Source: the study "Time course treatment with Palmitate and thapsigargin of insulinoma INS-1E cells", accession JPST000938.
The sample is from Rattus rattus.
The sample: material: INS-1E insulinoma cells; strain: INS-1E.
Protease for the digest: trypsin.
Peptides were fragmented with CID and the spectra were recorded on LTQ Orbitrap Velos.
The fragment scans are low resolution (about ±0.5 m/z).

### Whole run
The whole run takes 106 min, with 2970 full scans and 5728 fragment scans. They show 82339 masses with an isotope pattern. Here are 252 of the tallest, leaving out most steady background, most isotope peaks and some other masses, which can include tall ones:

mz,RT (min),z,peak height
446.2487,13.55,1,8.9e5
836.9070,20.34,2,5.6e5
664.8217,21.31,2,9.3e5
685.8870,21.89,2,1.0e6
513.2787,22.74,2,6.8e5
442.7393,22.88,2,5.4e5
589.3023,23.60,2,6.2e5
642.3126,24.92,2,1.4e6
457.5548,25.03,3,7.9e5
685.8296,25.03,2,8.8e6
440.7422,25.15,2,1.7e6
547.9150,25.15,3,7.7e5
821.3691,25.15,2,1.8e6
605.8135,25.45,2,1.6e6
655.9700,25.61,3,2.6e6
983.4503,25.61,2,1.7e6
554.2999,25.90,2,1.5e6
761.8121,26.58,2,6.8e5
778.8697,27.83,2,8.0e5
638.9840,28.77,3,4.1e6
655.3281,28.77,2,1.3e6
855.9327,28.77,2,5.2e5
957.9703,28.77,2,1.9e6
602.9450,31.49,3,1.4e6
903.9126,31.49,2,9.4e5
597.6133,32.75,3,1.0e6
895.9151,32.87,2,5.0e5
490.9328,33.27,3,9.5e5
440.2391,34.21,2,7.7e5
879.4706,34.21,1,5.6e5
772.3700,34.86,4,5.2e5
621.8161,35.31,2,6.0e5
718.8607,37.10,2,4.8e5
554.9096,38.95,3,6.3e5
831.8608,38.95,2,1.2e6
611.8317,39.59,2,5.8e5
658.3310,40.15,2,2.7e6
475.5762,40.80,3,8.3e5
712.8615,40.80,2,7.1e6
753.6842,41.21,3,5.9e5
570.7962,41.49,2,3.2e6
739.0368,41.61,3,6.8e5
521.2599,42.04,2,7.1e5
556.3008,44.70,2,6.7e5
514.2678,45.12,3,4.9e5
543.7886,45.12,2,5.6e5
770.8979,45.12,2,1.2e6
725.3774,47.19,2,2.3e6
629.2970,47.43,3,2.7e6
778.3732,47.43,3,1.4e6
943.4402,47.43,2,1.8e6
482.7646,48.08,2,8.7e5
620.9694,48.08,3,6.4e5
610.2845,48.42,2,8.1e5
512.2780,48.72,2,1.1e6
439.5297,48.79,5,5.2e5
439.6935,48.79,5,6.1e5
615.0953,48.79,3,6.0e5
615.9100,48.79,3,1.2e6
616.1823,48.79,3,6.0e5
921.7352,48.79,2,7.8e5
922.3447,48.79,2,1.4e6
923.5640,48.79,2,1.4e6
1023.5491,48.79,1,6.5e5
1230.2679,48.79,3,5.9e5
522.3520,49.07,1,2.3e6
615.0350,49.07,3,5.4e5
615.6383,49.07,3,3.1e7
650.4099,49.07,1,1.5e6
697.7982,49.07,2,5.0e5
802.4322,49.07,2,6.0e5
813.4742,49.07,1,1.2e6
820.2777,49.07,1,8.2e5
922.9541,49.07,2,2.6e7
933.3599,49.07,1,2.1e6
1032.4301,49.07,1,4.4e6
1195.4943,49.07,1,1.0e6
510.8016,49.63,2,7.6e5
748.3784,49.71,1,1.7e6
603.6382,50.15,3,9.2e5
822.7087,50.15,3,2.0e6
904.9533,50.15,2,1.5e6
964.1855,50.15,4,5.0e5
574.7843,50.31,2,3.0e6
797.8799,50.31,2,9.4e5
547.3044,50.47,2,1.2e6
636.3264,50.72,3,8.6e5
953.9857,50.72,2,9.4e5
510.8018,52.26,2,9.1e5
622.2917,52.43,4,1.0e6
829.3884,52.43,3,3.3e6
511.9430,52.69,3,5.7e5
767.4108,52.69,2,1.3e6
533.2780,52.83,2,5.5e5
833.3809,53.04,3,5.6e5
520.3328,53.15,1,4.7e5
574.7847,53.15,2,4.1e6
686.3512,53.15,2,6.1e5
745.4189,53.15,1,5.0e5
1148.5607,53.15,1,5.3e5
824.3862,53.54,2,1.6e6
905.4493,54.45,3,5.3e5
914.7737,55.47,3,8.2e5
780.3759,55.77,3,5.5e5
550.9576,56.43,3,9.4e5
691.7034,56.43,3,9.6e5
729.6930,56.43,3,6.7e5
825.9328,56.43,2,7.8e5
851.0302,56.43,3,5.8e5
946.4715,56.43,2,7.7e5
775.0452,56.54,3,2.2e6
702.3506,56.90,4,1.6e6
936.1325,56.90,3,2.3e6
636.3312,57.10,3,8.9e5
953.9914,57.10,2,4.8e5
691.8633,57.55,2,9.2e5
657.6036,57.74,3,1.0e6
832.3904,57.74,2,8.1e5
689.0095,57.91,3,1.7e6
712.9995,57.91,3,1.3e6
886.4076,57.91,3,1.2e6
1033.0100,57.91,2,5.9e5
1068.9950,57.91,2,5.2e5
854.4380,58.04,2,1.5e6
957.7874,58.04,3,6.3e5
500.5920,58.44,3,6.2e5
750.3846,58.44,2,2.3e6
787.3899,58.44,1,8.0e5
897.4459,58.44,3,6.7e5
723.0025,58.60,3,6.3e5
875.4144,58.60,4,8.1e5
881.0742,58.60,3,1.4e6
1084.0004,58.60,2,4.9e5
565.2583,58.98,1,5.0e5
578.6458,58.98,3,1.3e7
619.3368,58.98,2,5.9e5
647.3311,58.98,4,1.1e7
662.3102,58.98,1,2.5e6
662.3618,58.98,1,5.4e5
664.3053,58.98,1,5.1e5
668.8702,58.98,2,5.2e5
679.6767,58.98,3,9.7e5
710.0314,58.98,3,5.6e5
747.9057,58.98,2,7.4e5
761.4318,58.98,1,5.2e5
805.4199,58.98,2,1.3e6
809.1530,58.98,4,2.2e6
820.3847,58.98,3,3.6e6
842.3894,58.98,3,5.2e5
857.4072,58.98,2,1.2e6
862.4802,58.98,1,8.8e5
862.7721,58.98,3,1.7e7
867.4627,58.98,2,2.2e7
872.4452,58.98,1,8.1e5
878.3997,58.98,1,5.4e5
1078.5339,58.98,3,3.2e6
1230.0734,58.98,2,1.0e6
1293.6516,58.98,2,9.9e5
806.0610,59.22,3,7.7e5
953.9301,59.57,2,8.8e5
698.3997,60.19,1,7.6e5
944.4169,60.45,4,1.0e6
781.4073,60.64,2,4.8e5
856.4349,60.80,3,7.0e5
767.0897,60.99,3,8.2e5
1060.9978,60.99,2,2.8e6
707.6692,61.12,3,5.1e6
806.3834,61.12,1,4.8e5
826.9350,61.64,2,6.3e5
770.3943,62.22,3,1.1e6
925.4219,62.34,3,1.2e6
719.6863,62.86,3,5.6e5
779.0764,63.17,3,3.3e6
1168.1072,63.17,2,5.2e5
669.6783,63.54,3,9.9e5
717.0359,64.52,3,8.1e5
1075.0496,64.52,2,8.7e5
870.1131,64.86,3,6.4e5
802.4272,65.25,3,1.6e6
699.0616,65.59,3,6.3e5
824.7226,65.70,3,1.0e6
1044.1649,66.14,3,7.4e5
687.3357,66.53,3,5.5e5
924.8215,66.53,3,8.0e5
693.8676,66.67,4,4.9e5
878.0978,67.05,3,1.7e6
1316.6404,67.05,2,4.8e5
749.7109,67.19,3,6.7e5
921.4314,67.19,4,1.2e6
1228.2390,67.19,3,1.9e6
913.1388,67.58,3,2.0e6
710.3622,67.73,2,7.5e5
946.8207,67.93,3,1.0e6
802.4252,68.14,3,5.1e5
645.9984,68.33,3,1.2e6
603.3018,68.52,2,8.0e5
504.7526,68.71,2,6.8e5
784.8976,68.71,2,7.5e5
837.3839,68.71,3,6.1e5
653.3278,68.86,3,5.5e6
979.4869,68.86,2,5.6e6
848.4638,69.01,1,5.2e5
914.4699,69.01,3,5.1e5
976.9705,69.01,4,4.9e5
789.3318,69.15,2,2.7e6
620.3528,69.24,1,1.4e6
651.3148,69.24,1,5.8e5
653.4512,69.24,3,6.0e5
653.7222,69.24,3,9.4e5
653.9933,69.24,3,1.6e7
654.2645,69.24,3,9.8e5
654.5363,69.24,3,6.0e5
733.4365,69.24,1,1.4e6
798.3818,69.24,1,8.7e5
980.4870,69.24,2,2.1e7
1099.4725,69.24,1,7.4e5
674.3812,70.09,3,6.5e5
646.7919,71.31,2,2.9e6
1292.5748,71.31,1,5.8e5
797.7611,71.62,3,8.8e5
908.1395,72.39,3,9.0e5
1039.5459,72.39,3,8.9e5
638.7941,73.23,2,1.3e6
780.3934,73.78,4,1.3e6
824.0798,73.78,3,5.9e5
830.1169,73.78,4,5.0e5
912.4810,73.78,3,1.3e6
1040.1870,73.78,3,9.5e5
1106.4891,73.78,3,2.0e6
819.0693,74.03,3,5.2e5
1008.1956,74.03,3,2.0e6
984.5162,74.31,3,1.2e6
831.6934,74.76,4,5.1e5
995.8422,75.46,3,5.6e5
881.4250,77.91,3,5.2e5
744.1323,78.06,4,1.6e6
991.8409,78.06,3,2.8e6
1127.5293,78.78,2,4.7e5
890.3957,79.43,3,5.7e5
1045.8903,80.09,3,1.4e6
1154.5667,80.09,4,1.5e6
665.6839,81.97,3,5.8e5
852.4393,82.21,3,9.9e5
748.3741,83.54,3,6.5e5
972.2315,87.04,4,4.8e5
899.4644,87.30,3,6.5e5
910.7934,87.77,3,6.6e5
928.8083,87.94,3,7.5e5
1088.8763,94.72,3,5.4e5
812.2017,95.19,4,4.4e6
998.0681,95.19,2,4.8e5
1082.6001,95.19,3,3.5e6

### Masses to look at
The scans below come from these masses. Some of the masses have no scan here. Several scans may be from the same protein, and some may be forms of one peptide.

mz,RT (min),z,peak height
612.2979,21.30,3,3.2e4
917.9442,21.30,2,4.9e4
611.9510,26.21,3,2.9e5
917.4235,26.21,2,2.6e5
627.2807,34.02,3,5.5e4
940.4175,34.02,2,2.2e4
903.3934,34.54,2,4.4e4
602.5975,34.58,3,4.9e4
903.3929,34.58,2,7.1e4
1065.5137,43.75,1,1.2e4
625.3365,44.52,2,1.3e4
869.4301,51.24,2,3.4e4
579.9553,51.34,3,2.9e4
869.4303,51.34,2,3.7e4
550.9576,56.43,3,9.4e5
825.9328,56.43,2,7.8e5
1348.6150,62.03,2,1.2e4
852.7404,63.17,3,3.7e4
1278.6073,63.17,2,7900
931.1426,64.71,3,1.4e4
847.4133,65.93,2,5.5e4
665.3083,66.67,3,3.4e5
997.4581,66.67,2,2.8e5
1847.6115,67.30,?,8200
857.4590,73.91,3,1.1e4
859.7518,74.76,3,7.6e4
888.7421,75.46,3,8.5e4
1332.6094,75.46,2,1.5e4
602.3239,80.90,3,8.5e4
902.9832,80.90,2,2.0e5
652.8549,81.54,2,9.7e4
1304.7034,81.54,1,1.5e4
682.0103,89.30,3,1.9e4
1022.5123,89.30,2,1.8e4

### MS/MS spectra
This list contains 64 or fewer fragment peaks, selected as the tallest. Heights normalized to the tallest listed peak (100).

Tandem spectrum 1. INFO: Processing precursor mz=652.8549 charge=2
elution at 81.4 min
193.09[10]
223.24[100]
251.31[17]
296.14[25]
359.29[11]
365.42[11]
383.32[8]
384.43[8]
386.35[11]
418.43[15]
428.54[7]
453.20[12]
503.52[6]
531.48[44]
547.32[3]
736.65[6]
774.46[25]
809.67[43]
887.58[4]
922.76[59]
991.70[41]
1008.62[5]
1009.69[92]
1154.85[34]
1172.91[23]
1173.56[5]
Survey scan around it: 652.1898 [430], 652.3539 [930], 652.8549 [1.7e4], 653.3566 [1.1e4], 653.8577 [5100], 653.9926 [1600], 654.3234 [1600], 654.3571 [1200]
Labelled peaks: {"296.14": "y2 +YN", "383.32": "y3 +S", "774.46": "y6 +DYL", "887.58": "y7 +I", "418.43": "b1 +[+304.2054]-L", "531.48": "b2 +I", "809.67": "b4 +DY", "922.76": "b5 +L", "1009.69": "b6 +S", "1172.91": "b7 +Y", "365.42": "y3-H2O", "991.70": "b6-H2O", "1154.85": "b7-H2O", "503.52": "a2"}
Putative peptide: [+304.2054]-LIDYLSYN
Reliability: 99%
Source protein: Ankyrin repeat and SOCS box-containing 13 (Asb13, A0ABK0LXJ7, Rattus norvegicus)

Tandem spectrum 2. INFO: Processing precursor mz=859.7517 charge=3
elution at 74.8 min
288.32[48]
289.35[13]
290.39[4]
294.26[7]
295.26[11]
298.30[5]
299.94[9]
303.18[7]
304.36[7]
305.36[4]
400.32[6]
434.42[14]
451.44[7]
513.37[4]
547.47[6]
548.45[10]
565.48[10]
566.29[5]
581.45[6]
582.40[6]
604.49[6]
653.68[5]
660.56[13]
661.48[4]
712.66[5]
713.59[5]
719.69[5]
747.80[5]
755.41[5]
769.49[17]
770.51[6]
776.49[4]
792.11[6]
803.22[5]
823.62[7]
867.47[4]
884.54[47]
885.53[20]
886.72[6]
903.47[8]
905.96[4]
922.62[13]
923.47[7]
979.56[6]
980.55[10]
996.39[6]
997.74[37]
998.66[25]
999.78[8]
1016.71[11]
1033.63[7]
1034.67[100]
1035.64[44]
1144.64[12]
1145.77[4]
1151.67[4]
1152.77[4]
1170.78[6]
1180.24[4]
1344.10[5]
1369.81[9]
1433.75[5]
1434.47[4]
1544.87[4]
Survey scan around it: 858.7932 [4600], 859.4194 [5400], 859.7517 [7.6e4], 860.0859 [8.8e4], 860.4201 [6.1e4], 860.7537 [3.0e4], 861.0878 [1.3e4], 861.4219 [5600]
Labelled peaks: {"288.32": "y2 +LR", "451.44": "y3 +Y", "565.48": "y4 +N", "769.49": "y6 +GM[+15.9949]", "884.54": "y7 +D", "997.74": "y8 +L", "1144.64": "y9 +F", "434.42": "b1 +[+304.2054]-E", "604.49": "b3 +LG", "1034.67": "b7", "653.68": "b10^2+ +PSS", "1433.75": "b11 +Q", "548.45": "y4-NH3", "867.47": "y7-NH3", "979.56": "y8-H2O", "980.55": "y8-NH3", "903.47": "b6-H2O", "566.29": "y4 iso1", "770.51": "y6 iso1", "885.53": "y7 iso1", "998.66": "y8 iso1", "1035.64": "b7 iso1"}
Putative peptide: [+304.2054]-ELGDDSLPSSQFLDGM[+15.9949]NYLR
Reliability: 99%
Source protein: Ankyrin 2 (Ank2, F1M5N3, Rattus norvegicus)

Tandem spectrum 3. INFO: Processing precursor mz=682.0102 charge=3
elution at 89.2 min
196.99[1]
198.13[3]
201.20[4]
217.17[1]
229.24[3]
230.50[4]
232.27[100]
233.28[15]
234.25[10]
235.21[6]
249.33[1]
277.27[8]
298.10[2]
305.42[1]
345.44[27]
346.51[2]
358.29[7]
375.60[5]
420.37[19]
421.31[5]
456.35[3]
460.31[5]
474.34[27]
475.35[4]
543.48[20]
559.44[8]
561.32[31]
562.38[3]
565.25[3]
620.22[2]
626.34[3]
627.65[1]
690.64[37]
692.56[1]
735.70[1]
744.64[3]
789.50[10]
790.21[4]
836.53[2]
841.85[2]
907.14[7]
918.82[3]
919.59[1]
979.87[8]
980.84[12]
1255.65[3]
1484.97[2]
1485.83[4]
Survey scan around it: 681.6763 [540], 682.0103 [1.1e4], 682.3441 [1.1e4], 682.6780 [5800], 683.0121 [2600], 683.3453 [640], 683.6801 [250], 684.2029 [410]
Labelled peaks: {"232.27": "y2 +GR", "345.44": "y3 +L", "474.34": "y4 +E", "561.32": "y5 +S", "690.64": "y6 +E", "789.50": "y7 +V", "918.82": "y8 +E", "420.37": "b1 +[+304.2054]-D", "1255.65": "b8", "907.14": "b13^2+", "456.35": "y4-H2O", "543.48": "y5-H2O", "421.31": "b1 iso1", "475.35": "y4 iso1", "562.38": "y5 iso1"}
Putative peptide: [+304.2054]-DPLSDFFEVESELGR
Reliability: 99%
Source protein: Calcium/calmodulin-dependent protein kinase type IV (Camk4, P13234, Rattus norvegicus)

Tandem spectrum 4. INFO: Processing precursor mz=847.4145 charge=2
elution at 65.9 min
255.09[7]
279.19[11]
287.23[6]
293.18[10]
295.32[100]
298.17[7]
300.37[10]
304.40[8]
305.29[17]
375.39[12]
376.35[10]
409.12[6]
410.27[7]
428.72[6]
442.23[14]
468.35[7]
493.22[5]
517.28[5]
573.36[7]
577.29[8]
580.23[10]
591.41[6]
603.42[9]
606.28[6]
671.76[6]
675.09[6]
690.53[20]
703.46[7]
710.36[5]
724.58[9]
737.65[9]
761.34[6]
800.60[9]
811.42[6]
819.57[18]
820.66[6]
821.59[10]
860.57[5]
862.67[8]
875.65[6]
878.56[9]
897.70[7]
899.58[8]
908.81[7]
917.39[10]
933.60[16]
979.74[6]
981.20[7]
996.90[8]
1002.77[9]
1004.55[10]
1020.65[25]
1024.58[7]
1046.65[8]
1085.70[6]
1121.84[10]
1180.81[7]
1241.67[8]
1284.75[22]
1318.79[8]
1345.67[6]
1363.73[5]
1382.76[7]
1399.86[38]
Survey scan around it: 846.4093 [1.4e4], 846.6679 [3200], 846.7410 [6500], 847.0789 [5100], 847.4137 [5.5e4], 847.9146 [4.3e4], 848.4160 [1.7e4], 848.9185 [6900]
Labelled peaks: {"295.32": "y2 +LY", "410.27": "y3 +D", "573.36": "y4 +Y", "761.34": "y6 +ST", "1004.55": "y8 +EN", "1318.79": "y11 +SNL", "376.35": "b1 +[+304.2054]-A", "577.29": "b3 +SN", "690.53": "b4 +L", "819.57": "b5 +E", "933.60": "b6 +N", "1020.65": "b7 +S", "1284.75": "b9 +TY", "1399.86": "b10 +D", "1382.76": "b10-NH3", "820.66": "b5 iso1"}
Putative peptide: [+304.2054]-ASNLENSTYDLY
Reliability: 99%
Source protein: Coatomer subunit alpha (Copa, G3V6T1, Rattus norvegicus)

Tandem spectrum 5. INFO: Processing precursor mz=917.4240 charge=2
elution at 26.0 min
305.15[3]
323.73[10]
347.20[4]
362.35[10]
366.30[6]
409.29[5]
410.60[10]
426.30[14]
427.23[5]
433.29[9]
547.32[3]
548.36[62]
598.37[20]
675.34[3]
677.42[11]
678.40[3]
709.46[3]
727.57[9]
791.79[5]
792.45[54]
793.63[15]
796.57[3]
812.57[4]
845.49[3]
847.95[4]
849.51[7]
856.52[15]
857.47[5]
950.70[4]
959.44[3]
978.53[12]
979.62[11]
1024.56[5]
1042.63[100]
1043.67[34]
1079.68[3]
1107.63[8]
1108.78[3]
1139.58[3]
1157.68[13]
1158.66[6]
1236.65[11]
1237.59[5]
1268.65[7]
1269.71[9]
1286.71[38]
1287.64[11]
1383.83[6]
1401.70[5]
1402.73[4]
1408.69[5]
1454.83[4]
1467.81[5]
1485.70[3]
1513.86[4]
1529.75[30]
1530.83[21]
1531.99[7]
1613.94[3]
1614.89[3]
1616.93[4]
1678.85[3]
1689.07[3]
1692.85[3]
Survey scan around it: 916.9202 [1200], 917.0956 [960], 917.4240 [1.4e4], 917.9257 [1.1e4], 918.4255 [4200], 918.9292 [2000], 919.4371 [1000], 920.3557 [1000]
Labelled peaks: {"426.30": "y4", "598.37": "y6 +TA", "727.57": "y7 +E", "856.52": "y8 +E", "1042.63": "y10 +GE", "1157.68": "y11 +D", "1286.71": "y12 +E", "1401.70": "y13 +D", "362.35": "b1 +[+304.2054]-G", "433.29": "b2 +A", "548.36": "b3 +D", "677.42": "b4 +E", "792.45": "b5 +D", "849.51": "b6 +G", "978.53": "b7 +E", "1107.63": "b8 +E", "1236.65": "b9 +E", "1408.69": "b11 +TA", "409.29": "y4-NH3", "709.46": "y7-H2O", "1024.56": "y10-H2O", "1139.58": "y11-H2O", "1268.65": "y12-H2O", "1269.71": "y12-NH3", "1454.83": "y14-H2O", "1079.68": "a8", "427.23": "y4 iso1", "678.40": "b4 iso1", "793.63": "b5 iso1", "857.47": "y8 iso1", "1043.67": "y10 iso1", "1108.78": "b8 iso1", "1158.66": "y11 iso1", "1237.59": "b9 iso1", "1287.64": "y12 iso1", "1402.73": "y13 iso1"}
Putative peptide: [+304.2054]-GADEDGEEETAPGPR
Reliability: 99%
Source protein: Protein tweety homolog (Ttyh3, A0A0G2K0W3, Rattus norvegicus)

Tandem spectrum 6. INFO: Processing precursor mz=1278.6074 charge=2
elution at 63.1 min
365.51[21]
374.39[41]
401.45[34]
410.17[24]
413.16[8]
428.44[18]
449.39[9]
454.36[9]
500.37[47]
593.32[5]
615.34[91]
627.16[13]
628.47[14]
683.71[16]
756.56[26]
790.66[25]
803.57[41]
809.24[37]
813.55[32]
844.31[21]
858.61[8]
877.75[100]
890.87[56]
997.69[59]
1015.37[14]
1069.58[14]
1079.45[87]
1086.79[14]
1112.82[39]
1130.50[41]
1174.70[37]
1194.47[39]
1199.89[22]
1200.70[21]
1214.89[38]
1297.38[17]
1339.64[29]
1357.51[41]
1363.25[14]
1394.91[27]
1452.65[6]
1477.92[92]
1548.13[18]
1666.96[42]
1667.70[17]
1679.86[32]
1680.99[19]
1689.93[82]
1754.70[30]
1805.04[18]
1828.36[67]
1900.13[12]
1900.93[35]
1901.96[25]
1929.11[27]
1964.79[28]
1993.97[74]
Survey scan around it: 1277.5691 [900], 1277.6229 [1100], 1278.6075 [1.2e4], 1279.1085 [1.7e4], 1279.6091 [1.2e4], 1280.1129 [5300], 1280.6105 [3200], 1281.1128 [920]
Labelled peaks: {"401.45": "y3 +PER", "500.37": "y4 +V", "615.34": "y5 +D", "1079.45": "y9", "1194.47": "y10 +D", "1357.51": "y11 +Y", "1666.96": "y14 +PVI", "449.39": "b2 +[+304.2054]-SG", "593.32": "b4 +GS", "803.57": "b6 +PL", "890.87": "b7 +S", "1086.79": "b9 +PV", "1199.89": "b10 +I", "1477.92": "b12 +YD", "1679.86": "b14 +SD", "1339.64": "y11-H2O", "1452.65": "y12-H2O", "877.75": "y15^2+ or y7", "1200.70": "b10 iso1", "1680.99": "b14 iso1"}
Putative peptide: [+304.2054]-SGGSPLSPVIYDSDM[+15.9949]DDVPER
Reliability: 99%
Source protein: Seizure 6-like protein 2 (Sez6l2, A6I9J3, Rattus norvegicus)

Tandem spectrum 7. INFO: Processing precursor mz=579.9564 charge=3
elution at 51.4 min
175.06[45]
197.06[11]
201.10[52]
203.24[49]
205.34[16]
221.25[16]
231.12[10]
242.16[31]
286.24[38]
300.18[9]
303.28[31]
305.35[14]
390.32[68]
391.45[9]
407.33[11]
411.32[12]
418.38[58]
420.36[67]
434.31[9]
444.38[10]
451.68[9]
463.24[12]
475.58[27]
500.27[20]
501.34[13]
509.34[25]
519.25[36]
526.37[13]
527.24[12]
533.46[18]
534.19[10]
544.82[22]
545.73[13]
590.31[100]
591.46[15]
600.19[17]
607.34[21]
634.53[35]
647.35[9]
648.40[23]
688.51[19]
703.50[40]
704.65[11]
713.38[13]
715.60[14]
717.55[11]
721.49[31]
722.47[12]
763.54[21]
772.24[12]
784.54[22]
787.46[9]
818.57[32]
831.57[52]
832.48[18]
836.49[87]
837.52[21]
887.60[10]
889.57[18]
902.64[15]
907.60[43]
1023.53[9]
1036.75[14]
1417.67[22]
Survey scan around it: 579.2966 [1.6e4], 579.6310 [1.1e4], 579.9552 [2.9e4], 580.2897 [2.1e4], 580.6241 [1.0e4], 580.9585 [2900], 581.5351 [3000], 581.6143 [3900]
Labelled peaks: {"175.06": "y1 +R", "303.28": "y2 +Q", "390.32": "y3 +S", "519.25": "y4 +E", "634.53": "y5 +D", "721.49": "y6 +S", "836.49": "y7 +D", "907.60": "y8 +A", "418.38": "b1 +[+304.2054]-L", "475.58": "b2 +G", "590.31": "b3 +D", "703.50": "b4 +L", "831.57": "b5 +Q", "902.64": "b6 +A", "1417.67": "b11-H2O", "509.34": "b7^2+ or y9-H2O^2+", "391.45": "y3 iso1", "591.46": "b3 iso1", "704.65": "b4 iso1", "722.47": "y6 iso1", "832.48": "b5 iso1", "837.52": "y7 iso1"}
Putative peptide: [+304.2054]-LGDLQADSDESQR
Reliability: 99%
Source protein: Unconventional myosin-XVIIIa (Myo18a, D3ZFD0, Rattus norvegicus)

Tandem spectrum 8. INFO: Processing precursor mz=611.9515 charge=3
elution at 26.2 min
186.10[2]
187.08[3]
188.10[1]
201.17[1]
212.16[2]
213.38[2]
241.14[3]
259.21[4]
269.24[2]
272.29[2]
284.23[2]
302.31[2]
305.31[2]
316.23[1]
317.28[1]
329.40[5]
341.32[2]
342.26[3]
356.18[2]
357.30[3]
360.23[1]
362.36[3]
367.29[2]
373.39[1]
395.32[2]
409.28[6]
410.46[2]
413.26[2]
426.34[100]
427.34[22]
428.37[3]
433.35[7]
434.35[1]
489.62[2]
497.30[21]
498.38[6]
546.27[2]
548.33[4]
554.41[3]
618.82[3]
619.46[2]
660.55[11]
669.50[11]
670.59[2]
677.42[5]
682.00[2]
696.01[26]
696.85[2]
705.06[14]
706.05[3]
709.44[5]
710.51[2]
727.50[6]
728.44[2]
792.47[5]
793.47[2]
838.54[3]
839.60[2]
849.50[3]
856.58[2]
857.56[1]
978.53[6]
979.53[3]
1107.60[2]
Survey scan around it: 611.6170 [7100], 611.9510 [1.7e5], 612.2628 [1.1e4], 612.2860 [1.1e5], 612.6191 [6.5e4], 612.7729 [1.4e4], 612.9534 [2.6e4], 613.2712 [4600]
The same neutral mass as scan 5, at another charge and at about the same time. Shared peaks include that scan's b3, b4, b5, b6, b7, b8, y4 and y7.
Labelled peaks: {"329.40": "y3 +GPR", "426.34": "y4 +P", "497.30": "y5 +A", "727.50": "y7 +ET", "362.36": "b1 +[+304.2054]-G", "433.35": "b2 +A", "548.33": "b3 +D", "677.42": "b4 +E", "792.47": "b5 +D", "849.50": "b6 +G", "978.53": "b7 +E", "1107.60": "b8 +E", "554.41": "b8^2+", "618.82": "b9^2+ +E", "669.50": "b10^2+ +T", "705.06": "b11^2+ +A", "409.28": "y4-NH3", "709.44": "y7-H2O", "838.54": "y8-H2O", "660.55": "b10-H2O^2+", "696.01": "b11-H2O^2+", "410.46": "y4-NH3 iso1", "427.34": "y4 iso1", "434.35": "b2 iso1", "498.38": "y5 iso1", "710.51": "y7-H2O iso1", "728.44": "y7 iso1", "793.47": "b5 iso1", "839.60": "y8-H2O iso1", "979.53": "b7 iso1"}
Putative peptide: [+304.2054]-GADEDGEEETAPGPR
Reliability: 99%
Source protein: Protein tweety homolog (Ttyh3, A0A0G2K0W3, Rattus norvegicus)

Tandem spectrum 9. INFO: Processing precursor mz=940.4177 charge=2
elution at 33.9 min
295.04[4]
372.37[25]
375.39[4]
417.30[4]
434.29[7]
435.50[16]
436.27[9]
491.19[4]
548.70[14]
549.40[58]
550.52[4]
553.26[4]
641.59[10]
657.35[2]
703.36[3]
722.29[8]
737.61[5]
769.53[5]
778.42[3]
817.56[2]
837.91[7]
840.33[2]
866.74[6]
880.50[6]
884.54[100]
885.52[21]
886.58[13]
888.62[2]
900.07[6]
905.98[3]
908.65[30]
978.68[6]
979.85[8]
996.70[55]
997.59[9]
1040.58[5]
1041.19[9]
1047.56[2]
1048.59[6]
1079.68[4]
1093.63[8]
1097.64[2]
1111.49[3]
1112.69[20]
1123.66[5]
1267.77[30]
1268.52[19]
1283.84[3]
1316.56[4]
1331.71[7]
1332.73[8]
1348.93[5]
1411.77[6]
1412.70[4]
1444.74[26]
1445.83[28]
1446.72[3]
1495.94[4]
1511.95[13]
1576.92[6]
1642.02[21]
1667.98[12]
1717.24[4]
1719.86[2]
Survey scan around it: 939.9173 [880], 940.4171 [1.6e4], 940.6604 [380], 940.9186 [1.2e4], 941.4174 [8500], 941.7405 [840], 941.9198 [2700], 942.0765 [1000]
Labelled peaks: {"436.27": "y3 +NM[+15.9949]R", "840.33": "y7", "996.70": "y9 +GV", "1111.49": "y10 +D", "1331.71": "y12 +GY", "434.29": "b1 +[+304.2054]-E", "549.40": "b2 +D", "769.53": "b4 +GY", "884.54": "b5 +D", "1040.58": "b7 +GV", "1444.74": "b11", "722.29": "y6-NH3", "978.68": "y9-H2O", "1093.63": "y10-H2O", "657.35": "y12-H2O^2+", "1123.66": "b8-H2O", "550.52": "b2 iso1", "885.52": "b5 iso1", "997.59": "y9 iso1", "1445.83": "b11 iso1"}
Putative peptide: [+304.2054]-EDGYDGVTSTDNM[+15.9949]R
Reliability: 90%
Source protein: Transmembrane protein 106B (Tmem106b, Q6AYA5, Rattus norvegicus)

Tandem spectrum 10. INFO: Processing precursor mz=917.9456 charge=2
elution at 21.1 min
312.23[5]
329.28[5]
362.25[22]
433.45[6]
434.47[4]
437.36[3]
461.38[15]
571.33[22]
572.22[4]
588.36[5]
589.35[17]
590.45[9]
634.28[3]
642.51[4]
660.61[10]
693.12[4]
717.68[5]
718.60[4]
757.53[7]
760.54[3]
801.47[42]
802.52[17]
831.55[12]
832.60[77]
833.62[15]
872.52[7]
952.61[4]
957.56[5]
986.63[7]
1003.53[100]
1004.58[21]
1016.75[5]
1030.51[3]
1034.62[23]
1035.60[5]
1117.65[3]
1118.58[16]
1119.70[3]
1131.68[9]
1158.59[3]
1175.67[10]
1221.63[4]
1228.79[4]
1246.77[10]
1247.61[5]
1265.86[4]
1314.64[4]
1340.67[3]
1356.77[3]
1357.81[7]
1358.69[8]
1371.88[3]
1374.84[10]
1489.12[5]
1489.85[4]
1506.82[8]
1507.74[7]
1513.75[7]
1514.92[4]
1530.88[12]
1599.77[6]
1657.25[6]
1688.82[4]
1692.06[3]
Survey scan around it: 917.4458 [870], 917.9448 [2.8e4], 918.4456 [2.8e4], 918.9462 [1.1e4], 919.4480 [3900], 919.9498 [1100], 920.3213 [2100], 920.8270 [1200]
Labelled peaks: {"329.28": "y3 +PGR", "571.33": "y6 +GGQ", "801.47": "y8 +TE", "1003.53": "y10 +SD", "1118.58": "y11 +N[+0.9840]", "1175.67": "y12 +G", "588.36": "y12^2+", "1374.84": "y14 +QA", "362.25": "b1 +[+304.2054]-G", "461.38": "b2 +V", "589.35": "b3 +Q", "660.61": "b4 +A", "717.68": "b5 +G", "832.60": "b6 +N[+0.9840]", "1034.62": "b8 +SD", "1506.82": "b13", "312.23": "y3-NH3", "986.63": "y10-NH3", "1158.59": "y12-NH3", "1356.77": "y14-H2O", "1357.81": "y14-NH3", "642.51": "b4-H2O", "1016.75": "b8-H2O", "1117.65": "b9-H2O", "1489.85": "b13-NH3", "433.45": "a2", "1246.77": "y13 or b10-H2O", "572.22": "y6 iso1", "802.52": "y8 iso1", "833.62": "b6 iso1", "1004.58": "y10 iso1", "1035.60": "b8 iso1", "1119.70": "y11 iso1", "1507.74": "b13 iso1"}
Putative peptide: [+304.2054]-GVQAGN[+0.9840]SDTEGGQPGR
Reliability: 98%
Source protein: Apoptotic chromatin condensation inducer 1 (Acin1, A0A8I5Y5F2, Rattus norvegicus)

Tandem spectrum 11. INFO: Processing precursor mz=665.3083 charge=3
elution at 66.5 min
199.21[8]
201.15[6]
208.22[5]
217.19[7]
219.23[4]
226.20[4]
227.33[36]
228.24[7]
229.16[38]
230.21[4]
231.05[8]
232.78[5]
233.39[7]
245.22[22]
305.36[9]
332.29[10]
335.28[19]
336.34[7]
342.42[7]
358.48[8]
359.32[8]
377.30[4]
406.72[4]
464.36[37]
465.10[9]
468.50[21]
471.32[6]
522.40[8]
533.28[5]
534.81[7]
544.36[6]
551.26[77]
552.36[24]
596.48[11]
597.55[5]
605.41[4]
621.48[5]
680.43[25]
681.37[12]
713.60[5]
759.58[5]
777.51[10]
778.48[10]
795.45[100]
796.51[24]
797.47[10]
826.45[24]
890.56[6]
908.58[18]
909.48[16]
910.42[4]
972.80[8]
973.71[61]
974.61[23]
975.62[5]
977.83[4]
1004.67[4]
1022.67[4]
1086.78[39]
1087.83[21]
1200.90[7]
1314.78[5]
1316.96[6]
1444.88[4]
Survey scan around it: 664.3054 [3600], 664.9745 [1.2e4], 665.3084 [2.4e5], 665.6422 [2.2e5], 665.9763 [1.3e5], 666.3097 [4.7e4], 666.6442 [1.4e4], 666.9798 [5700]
Labelled peaks: {"335.28": "y2 +C[+57.0215]R", "464.36": "y3 +E", "232.78": "y3^2+", "551.26": "y4 +S", "680.43": "y5 +E", "795.45": "y6 +D", "908.58": "y7 +L", "468.50": "b1 +[+304.2054]-Y", "596.48": "b2 +Q", "826.45": "b4 +DD", "973.71": "b5 +F", "1086.78": "b6 +L", "1314.78": "b8 +LD", "533.28": "y4-H2O", "777.51": "y6-H2O", "778.48": "y6-NH3", "890.56": "y7-H2O", "1004.67": "y8-NH3", "713.60": "b9-H2O^2+", "552.36": "y4 iso1", "597.55": "b2 iso1", "681.37": "y5 iso1", "796.51": "y6 iso1", "974.61": "b5 iso1", "1087.83": "b6 iso1"}
Putative peptide: [+304.2054]-YQDDFLLDESEC[+57.0215]R
Reliability: 99%
Source protein: Serine/threonine-protein kinase DCLK1 (Dclk1, A0A8I5ZWQ8, Rattus norvegicus)

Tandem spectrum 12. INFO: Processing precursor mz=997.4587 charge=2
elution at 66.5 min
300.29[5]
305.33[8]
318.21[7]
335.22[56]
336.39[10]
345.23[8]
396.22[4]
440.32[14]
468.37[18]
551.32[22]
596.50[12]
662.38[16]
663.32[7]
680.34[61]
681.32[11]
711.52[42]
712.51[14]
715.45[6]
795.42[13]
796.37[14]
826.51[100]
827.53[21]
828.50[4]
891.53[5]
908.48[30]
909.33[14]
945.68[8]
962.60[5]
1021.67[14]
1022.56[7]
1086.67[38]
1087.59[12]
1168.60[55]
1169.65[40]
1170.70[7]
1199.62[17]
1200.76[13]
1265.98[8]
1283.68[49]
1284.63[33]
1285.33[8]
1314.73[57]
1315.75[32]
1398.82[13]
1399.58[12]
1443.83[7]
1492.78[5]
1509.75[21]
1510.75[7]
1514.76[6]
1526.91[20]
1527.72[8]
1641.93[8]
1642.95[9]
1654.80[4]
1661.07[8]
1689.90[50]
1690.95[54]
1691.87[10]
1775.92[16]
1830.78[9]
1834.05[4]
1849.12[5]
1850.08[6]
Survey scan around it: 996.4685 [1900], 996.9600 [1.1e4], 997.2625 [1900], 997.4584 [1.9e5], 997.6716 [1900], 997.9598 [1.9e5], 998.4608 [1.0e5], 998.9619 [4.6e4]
Same neutral mass as scan 11, in a different charge state and at about the same time. Recurring here: scan 11's b4, b6, b8, y2, y4, y5, y6 and y7.
Labelled peaks: {"335.22": "y2 +C[+57.0215]R", "551.32": "y4 +SE", "680.34": "y5 +E", "795.42": "y6 +D", "908.48": "y7 +L", "1021.67": "y8 +L", "1168.60": "y9 +F", "1283.68": "y10 +D", "1398.82": "y11 +D", "1526.91": "y12 +Q", "468.37": "b1 +[+304.2054]-Y", "596.50": "b2 +Q", "711.52": "b3 +D", "826.51": "b4 +D", "1086.67": "b6 +FL", "1199.62": "b7 +L", "1314.73": "b8 +D", "1443.83": "b9 +E", "318.21": "y2-NH3", "662.38": "y5-H2O", "891.53": "y7-NH3", "1509.75": "y12-NH3", "1641.93": "b11-H2O", "1642.95": "b11-NH3", "440.32": "a1", "945.68": "a5", "681.32": "y5 iso1", "712.51": "b3 iso1", "827.53": "b4 iso1", "909.33": "y7 iso1", "1022.56": "y8 iso1", "1087.59": "b6 iso1", "1169.65": "y9 iso1", "1200.76": "b7 iso1", "1284.63": "y10 iso1", "1315.75": "b8 iso1", "1510.75": "y12-NH3 iso1", "1527.72": "y12 iso1"}
Putative peptide: [+304.2054]-YQDDFLLDESEC[+57.0215]R
Reliability: 99%
Source protein: Serine/threonine-protein kinase DCLK1 (Dclk1, A0A8I5ZWQ8, Rattus norvegicus)

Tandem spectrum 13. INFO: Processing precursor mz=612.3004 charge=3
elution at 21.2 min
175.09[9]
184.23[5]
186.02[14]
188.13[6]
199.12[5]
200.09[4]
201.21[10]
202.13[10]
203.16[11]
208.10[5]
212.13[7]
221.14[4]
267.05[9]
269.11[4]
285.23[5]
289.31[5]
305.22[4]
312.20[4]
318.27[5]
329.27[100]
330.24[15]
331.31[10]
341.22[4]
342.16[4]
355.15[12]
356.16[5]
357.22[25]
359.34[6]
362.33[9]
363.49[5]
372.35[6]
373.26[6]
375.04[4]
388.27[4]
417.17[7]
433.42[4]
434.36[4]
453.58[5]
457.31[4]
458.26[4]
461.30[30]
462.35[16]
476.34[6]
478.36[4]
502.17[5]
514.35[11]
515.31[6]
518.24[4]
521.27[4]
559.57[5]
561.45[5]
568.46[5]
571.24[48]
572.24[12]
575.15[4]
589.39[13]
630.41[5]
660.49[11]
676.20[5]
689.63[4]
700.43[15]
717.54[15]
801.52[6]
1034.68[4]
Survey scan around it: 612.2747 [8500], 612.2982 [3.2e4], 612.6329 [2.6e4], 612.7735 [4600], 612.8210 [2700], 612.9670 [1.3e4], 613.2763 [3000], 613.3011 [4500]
The same neutral mass as scan 10, in a different charge state and at about the same time. Shared peaks include that scan's b2, b3, b4, b5, b8, y3, y6 and y8.
Labelled peaks: {"175.09": "y1 +R", "329.27": "y3 +PG", "457.31": "y4 +Q", "514.35": "y5 +G", "571.24": "y6 +G", "700.43": "y7 +E", "801.52": "y8 +T", "362.33": "b1 +[+304.2054]-G", "461.30": "b2 +V", "589.39": "b3 +Q", "660.49": "b4 +A", "717.54": "b5 +G", "1034.68": "b8 +N[+0.9840]SD", "568.46": "b9^2+ +T", "312.20": "y3-NH3", "433.42": "a2", "561.45": "a3", "572.24": "y6 iso1"}
Putative peptide: [+304.2054]-GVQAGN[+0.9840]SDTEGGQPGR
Reliability: 95%
Source protein: Apoptotic chromatin condensation inducer 1 (Acin1, A0A8I5Y5F2, Rattus norvegicus)

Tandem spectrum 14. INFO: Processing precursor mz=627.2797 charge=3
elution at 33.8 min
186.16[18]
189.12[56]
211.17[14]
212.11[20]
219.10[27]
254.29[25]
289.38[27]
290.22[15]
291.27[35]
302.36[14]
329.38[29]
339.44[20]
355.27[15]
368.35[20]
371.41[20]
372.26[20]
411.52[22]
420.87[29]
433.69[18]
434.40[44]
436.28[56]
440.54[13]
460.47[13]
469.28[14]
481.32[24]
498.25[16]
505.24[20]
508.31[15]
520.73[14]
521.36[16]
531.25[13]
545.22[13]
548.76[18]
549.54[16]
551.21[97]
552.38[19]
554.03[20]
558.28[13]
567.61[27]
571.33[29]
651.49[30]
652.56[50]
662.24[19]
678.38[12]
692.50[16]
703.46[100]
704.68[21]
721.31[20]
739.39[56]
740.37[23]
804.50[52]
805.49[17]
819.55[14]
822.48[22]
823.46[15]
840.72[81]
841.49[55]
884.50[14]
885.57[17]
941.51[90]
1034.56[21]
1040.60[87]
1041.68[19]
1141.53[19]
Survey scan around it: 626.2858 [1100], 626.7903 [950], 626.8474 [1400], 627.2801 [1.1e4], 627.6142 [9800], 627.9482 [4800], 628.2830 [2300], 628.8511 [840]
The same neutral mass as scan 9, in a different charge state and at about the same time. Shared peaks include that scan's b1, b5, b7 and y3.
Labelled peaks: {"436.28": "y3 +NM[+15.9949]R", "551.21": "y4 +D", "652.56": "y5 +T", "739.39": "y6 +S", "420.87": "y7^2+ +T", "434.40": "b1 +[+304.2054]-E", "884.50": "b5", "941.51": "b6 +G", "1040.60": "b7 +V", "1141.53": "b8 +T", "571.33": "b8^2+", "822.48": "y7-H2O", "552.38": "y4 iso1", "740.37": "y6 iso1", "1041.68": "b7 iso1"}
Putative peptide: [+304.2054]-EDGYDGVTSTDNM[+15.9949]R
Reliability: 99%
Source protein: Transmembrane protein 106B (Tmem106b, Q6AYA5, Rattus norvegicus)

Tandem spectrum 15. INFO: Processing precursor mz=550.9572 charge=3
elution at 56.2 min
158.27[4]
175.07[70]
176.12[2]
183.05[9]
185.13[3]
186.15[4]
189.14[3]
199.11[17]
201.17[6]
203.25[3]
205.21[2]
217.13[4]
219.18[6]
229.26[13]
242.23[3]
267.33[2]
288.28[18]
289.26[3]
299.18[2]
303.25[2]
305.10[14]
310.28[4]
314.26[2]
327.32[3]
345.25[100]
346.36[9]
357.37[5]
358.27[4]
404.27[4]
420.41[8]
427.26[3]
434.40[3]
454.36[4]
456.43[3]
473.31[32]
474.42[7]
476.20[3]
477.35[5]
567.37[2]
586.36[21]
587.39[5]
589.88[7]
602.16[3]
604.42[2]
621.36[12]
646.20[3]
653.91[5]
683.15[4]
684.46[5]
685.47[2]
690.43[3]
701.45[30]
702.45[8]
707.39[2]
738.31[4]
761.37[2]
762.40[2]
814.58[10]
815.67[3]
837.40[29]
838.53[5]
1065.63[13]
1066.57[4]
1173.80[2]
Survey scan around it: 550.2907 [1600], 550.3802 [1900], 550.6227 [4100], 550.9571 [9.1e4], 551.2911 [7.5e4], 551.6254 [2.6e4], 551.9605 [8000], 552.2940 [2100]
Labelled peaks: {"175.07": "y1 +R", "288.28": "y2 +I", "345.25": "y3 +G", "473.31": "y4 +Q", "586.36": "y5 +L", "701.45": "y6 +D", "814.58": "y7 +L", "420.41": "b1 +[+304.2054]-N[+0.9840]", "477.35": "b2 +G", "621.36": "b4 +GS", "837.40": "b6 +SE", "1065.63": "b8 +LD", "589.88": "b9^2+ +L", "653.91": "b10^2+ +Q", "327.32": "y3-H2O", "684.46": "y6-NH3", "690.43": "b5-H2O", "474.42": "y4 iso1", "587.39": "y5 iso1", "685.47": "y6-NH3 iso1", "702.45": "y6 iso1", "815.67": "y7 iso1", "838.53": "b6 iso1", "1066.57": "b8 iso1"}
Putative peptide: [+304.2054]-N[+0.9840]GGSSELDLQGIR
Reliability: 98%
Source protein: Canopy FGF signaling regulator 2 (Cnpy2, F7F9V5, Rattus norvegicus)

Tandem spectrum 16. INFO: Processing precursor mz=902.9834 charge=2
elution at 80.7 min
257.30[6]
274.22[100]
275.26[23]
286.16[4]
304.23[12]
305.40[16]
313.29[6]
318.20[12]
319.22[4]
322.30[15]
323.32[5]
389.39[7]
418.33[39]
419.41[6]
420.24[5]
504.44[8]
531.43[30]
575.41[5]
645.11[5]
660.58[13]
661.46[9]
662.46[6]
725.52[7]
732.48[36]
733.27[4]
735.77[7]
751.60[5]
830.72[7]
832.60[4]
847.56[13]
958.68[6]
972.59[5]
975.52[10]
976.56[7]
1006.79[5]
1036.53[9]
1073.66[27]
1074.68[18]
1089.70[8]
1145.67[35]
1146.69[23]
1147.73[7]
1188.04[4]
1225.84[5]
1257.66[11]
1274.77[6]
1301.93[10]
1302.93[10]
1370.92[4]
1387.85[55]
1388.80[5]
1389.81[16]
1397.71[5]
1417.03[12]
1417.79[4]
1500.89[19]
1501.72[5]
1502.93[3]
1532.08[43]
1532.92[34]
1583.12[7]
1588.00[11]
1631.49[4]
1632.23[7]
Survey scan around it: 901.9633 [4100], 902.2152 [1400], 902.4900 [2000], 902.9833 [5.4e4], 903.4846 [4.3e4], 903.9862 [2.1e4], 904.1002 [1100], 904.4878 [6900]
Labelled peaks: {"274.22": "y2 +VR", "389.39": "y3 +D", "504.44": "y4 +D", "732.48": "y6 +LD", "847.56": "y7 +D", "975.52": "y8 +Q", "1145.67": "y10 +GL", "1274.77": "y11 +E", "1387.85": "y12 +I", "418.33": "b1 +[+304.2054]-I", "531.43": "b2 +I", "660.58": "b3 +E", "830.72": "b5 +GL", "958.68": "b6 +Q", "1073.66": "b7 +D", "1301.93": "b9 +LD", "1417.03": "b10 +D", "1532.08": "b11 +D", "257.30": "y2-NH3", "1257.66": "y11-NH3", "419.41": "b1 iso1", "976.56": "y8 iso1", "1074.68": "b7 iso1", "1146.69": "y10 iso1", "1302.93": "b9 iso1", "1388.80": "y12 iso1", "1532.92": "b11 iso1"}
Putative peptide: [+304.2054]-IIEGLQDLDDDVR
Reliability: 99%
Source protein: B-TFIID TATA-box binding protein associated factor 1 (Btaf1, F1LW16, Rattus norvegicus)

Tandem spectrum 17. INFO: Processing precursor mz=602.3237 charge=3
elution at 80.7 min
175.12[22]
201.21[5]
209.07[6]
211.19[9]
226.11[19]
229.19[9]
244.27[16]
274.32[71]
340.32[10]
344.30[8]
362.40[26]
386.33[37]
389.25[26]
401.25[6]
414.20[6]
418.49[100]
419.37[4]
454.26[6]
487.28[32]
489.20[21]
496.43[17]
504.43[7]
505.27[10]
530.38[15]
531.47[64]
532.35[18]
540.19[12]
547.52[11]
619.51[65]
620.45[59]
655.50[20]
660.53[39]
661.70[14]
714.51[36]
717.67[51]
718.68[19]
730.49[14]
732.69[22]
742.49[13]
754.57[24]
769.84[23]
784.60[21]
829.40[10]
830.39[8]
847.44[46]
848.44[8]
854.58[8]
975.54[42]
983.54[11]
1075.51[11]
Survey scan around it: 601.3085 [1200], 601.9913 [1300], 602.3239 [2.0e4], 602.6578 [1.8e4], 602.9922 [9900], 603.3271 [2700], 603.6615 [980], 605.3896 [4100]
Same neutral mass as scan 16, at another charge and at about the same time. The peaks in common include that scan's b2, b3, y2, y3, y4, y6, y7 and y8.
Labelled peaks: {"175.12": "y1 +R", "274.32": "y2 +V", "389.25": "y3 +D", "504.43": "y4 +D", "619.51": "y5 +D", "732.69": "y6 +L", "847.44": "y7 +D", "975.54": "y8 +Q", "418.49": "b1 +[+304.2054]-I", "531.47": "b2 +I", "660.53": "b3 +E", "717.67": "b4 +G", "419.37": "b1 iso1", "532.35": "b2 iso1", "661.70": "b3 iso1", "718.68": "b4 iso1", "848.44": "y7 iso1"}
Putative peptide: [+304.2054]-IIEGLQDLDDDVR
Reliability: 99%
Source protein: B-TFIID TATA-box binding protein associated factor 1 (Btaf1, F1LW16, Rattus norvegicus)

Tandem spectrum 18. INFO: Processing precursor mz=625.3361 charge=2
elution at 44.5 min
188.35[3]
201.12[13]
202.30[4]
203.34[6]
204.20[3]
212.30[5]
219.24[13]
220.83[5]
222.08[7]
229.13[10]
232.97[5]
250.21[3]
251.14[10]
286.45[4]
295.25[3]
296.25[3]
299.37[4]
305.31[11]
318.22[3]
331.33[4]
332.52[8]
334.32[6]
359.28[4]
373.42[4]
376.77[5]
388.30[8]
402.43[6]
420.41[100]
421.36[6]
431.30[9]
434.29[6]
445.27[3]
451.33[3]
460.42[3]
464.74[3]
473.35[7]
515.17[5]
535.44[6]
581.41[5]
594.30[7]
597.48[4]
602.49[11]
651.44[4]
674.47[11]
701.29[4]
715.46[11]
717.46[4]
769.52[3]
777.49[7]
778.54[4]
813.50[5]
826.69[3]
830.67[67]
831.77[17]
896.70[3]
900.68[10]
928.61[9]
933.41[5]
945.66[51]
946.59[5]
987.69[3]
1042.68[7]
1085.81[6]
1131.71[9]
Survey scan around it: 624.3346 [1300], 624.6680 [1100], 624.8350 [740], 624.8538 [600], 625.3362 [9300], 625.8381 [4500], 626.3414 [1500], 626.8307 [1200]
Labelled peaks: {"359.28": "y3 +IAR", "473.35": "y4 +N", "602.49": "y5 +E", "715.46": "y6 +I", "830.67": "y7 +D", "420.41": "b1 +[+304.2054]-D", "535.44": "b2 +D", "777.49": "b4 +IE", "229.13": "y2-NH3", "813.50": "y7-NH3", "987.69": "b6-NH3", "421.36": "b1 iso1", "778.54": "b4 iso1", "831.77": "y7 iso1"}
Putative peptide: [+304.2054]-DDIENIAR
Reliability: 45%
Not ruled out: other - 55%
Source protein: SWI/SNF related, matrix associated, actin dependent regulator of chromatin, subfamily a, member 5 (Smarca5, A0A8I5ZQQ5, Rattus norvegicus), if the peptide is right

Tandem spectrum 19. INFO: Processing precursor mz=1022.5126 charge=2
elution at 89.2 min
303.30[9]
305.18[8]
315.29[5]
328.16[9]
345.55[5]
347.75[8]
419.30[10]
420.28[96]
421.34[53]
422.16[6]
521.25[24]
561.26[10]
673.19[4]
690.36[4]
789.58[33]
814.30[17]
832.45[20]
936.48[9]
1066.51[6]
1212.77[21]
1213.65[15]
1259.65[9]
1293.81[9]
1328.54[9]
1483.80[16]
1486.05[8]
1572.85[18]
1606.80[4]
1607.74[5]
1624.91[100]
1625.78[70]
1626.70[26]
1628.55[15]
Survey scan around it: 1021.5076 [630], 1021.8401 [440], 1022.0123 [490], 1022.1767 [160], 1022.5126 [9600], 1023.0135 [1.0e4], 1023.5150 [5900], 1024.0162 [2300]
Same neutral mass as scan 3, at another charge and at about the same time. The peaks in common include scan 3's b1, y3, y5, y6 and y7.
Labelled peaks: {"345.55": "y3 +LGR", "561.26": "y5 +SE", "690.36": "y6 +E", "789.58": "y7 +V", "1212.77": "y10 +FFE", "1624.91": "y14", "420.28": "b1 +[+304.2054]-D", "832.45": "b5", "1483.80": "b10", "328.16": "y3-NH3", "673.19": "y6-NH3", "1606.80": "y14-H2O", "1607.74": "y14-NH3", "814.30": "b5-H2O", "1213.65": "y10 iso1", "1625.78": "y14 iso1"}
Putative peptide: [+304.2054]-DPLSDFFEVESELGR
Reliability: 90%
Source protein: Calcium/calmodulin-dependent protein kinase type IV (Camk4, P13234, Rattus norvegicus)

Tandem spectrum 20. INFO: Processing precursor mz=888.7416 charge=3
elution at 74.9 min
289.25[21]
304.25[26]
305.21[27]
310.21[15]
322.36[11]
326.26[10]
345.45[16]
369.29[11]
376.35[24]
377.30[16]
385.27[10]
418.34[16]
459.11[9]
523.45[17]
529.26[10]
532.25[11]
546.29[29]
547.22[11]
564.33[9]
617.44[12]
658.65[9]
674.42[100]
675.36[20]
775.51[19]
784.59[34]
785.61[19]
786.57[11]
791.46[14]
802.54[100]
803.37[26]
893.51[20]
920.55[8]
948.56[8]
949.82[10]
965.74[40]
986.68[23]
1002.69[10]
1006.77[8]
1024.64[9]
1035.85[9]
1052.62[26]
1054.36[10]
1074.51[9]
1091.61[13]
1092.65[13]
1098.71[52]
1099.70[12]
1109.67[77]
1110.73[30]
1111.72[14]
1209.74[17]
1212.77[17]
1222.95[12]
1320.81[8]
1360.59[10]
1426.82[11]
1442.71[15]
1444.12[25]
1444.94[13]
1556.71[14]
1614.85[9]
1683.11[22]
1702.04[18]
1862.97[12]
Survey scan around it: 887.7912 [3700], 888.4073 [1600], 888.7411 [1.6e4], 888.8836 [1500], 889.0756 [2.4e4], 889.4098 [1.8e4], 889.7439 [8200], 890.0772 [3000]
Labelled peaks: {"289.25": "y2 +NR", "418.34": "y3 +E", "617.44": "y5 +AQ", "674.42": "y6 +G", "802.54": "y7 +Q", "965.74": "y8 +Y", "1052.62": "y9 +S", "1109.67": "y10 +G", "949.82": "y16^2+", "376.35": "b1 +[+304.2054]-A", "523.45": "b2 +F", "1098.71": "b6", "1212.77": "b7 +N", "1442.71": "b9 +DD", "1862.97": "b13", "1024.64": "b15^2+ +QG", "948.56": "y8-NH3", "1091.61": "y10-H2O", "1092.65": "y10-NH3", "546.29": "y4 or y10-H2O^2+", "675.36": "y6 iso1", "803.37": "y7 iso1", "1099.70": "b6 iso1", "1110.73": "y10 iso1"}
Putative peptide: [+304.2054]-AFEDW[+31.9898]LNDDLGSYQGAQENR
Reliability: 85%
Not ruled out: other - 15%
Source protein: ADP-ribosylation factor GTPase-activating protein 1 (Arfgap1, Q62848, Rattus norvegicus)

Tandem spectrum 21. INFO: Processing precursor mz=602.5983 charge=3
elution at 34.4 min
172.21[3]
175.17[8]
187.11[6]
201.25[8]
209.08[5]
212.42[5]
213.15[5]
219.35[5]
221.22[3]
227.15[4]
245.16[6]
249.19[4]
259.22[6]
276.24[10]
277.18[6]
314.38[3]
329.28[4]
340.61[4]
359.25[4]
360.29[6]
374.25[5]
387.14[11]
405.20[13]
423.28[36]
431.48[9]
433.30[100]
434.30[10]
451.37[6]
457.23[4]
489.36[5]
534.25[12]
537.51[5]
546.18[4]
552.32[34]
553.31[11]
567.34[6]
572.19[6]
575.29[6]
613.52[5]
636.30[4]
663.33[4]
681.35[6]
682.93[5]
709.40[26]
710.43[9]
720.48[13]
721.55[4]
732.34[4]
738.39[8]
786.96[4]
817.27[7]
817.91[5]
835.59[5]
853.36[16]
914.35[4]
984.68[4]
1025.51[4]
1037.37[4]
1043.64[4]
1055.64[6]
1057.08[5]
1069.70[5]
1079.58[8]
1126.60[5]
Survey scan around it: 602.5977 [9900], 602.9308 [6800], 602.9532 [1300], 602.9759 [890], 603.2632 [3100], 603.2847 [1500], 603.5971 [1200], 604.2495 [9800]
Labelled peaks: {"175.17": "y1 +R", "276.24": "y2 +T", "423.28": "y3 +M[+15.9949]", "552.32": "y4 +E", "681.35": "y5 +E", "738.39": "y6 +G", "853.36": "y7 +D", "433.30": "b1 +[+304.2054]-Q", "709.40": "b3 +FE", "259.22": "y2-NH3", "405.20": "y3-H2O", "534.25": "y4-H2O", "663.33": "y5-H2O", "434.30": "b1 iso1", "553.31": "y4 iso1", "710.43": "b3 iso1"}
Putative peptide: [+304.2054]-QFEDEDGEEM[+15.9949]TR
Reliability: 99%
Source protein: Apoptotic chromatin condensation inducer 1 (Acin1, A0A8I5Y5F2, Rattus norvegicus)

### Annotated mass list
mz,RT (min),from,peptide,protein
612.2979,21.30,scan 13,[+304.2054]-GVQAGN[+0.9840]SDTEGGQPGR,Acin1
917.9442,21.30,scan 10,[+304.2054]-GVQAGN[+0.9840]SDTEGGQPGR,Acin1
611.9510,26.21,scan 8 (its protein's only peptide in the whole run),[+304.2054]-GADEDGEEETAPGPR,Ttyh3 (rests on one peptide)
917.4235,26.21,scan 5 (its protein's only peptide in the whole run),[+304.2054]-GADEDGEEETAPGPR,Ttyh3 (rests on one peptide)
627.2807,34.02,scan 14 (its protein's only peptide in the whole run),[+304.2054]-EDGYDGVTSTDNM[+15.9949]R,Tmem106b (rests on one peptide)
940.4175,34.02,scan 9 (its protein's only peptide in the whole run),[+304.2054]-EDGYDGVTSTDNM[+15.9949]R,Tmem106b (rests on one peptide)
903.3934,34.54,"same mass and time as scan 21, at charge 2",[+304.2054]-QFEDEDGEEM[+15.9949]TR,Acin1
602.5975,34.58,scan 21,[+304.2054]-QFEDEDGEEM[+15.9949]TR,Acin1
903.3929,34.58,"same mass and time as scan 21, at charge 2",[+304.2054]-QFEDEDGEEM[+15.9949]TR,Acin1
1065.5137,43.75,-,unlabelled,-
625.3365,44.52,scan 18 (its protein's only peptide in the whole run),[+304.2054]-DDIENIAR (only a guess),"Smarca5, if the peptide is right (rests on one peptide)"
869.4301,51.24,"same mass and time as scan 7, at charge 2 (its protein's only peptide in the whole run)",[+304.2054]-LGDLQADSDESQR,Myo18a (rests on one peptide)
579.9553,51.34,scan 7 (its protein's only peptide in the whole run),[+304.2054]-LGDLQADSDESQR,Myo18a (rests on one peptide)
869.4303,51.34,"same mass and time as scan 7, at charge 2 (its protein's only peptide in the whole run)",[+304.2054]-LGDLQADSDESQR,Myo18a (rests on one peptide)
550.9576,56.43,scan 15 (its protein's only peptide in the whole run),[+304.2054]-N[+0.9840]GGSSELDLQGIR,Cnpy2 (rests on one peptide)
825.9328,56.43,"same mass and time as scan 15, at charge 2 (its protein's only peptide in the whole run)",[+304.2054]-N[+0.9840]GGSSELDLQGIR,Cnpy2 (rests on one peptide)
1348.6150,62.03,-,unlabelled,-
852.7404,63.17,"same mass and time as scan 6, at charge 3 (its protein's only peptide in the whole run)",[+304.2054]-SGGSPLSPVIYDSDM[+15.9949]DDVPER,Sez6l2 (rests on one peptide)
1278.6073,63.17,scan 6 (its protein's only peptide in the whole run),[+304.2054]-SGGSPLSPVIYDSDM[+15.9949]DDVPER,Sez6l2 (rests on one peptide)
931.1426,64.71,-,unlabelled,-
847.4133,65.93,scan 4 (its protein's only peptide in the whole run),[+304.2054]-ASNLENSTYDLY,Copa (rests on one peptide)
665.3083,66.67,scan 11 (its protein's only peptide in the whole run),[+304.2054]-YQDDFLLDESEC[+57.0215]R,Dclk1 (rests on one peptide)
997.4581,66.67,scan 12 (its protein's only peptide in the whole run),[+304.2054]-YQDDFLLDESEC[+57.0215]R,Dclk1 (rests on one peptide)
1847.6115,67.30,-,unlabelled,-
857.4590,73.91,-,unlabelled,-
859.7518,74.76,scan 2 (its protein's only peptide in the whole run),[+304.2054]-ELGDDSLPSSQFLDGM[+15.9949]NYLR,Ank2 (rests on one peptide)
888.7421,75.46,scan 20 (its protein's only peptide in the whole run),[+304.2054]-AFEDW[+31.9898]LNDDLGSYQGAQENR,Arfgap1 (rests on one peptide)
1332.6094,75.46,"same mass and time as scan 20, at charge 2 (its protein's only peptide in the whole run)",[+304.2054]-AFEDW[+31.9898]LNDDLGSYQGAQENR,Arfgap1 (rests on one peptide)
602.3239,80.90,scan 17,[+304.2054]-IIEGLQDLDDDVR,Btaf1
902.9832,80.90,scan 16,[+304.2054]-IIEGLQDLDDDVR,Btaf1
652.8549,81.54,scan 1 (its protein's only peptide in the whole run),[+304.2054]-LIDYLSYN,Asb13 (rests on one peptide)
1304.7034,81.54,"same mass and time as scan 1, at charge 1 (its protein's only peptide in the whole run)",[+304.2054]-LIDYLSYN,Asb13 (rests on one peptide)
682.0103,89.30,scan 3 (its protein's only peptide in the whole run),[+304.2054]-DPLSDFFEVESELGR,Camk4 (rests on one peptide)
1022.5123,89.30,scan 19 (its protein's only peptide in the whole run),[+304.2054]-DPLSDFFEVESELGR,Camk4 (rests on one peptide)

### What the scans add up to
- Scans 10, 13 and 21: 2 peptides of Apoptotic chromatin condensation inducer 1 (Acin1, A0A8I5Y5F2, Rattus norvegicus). These scans cover residues 241-252 and 770-785 of its 1276 residues.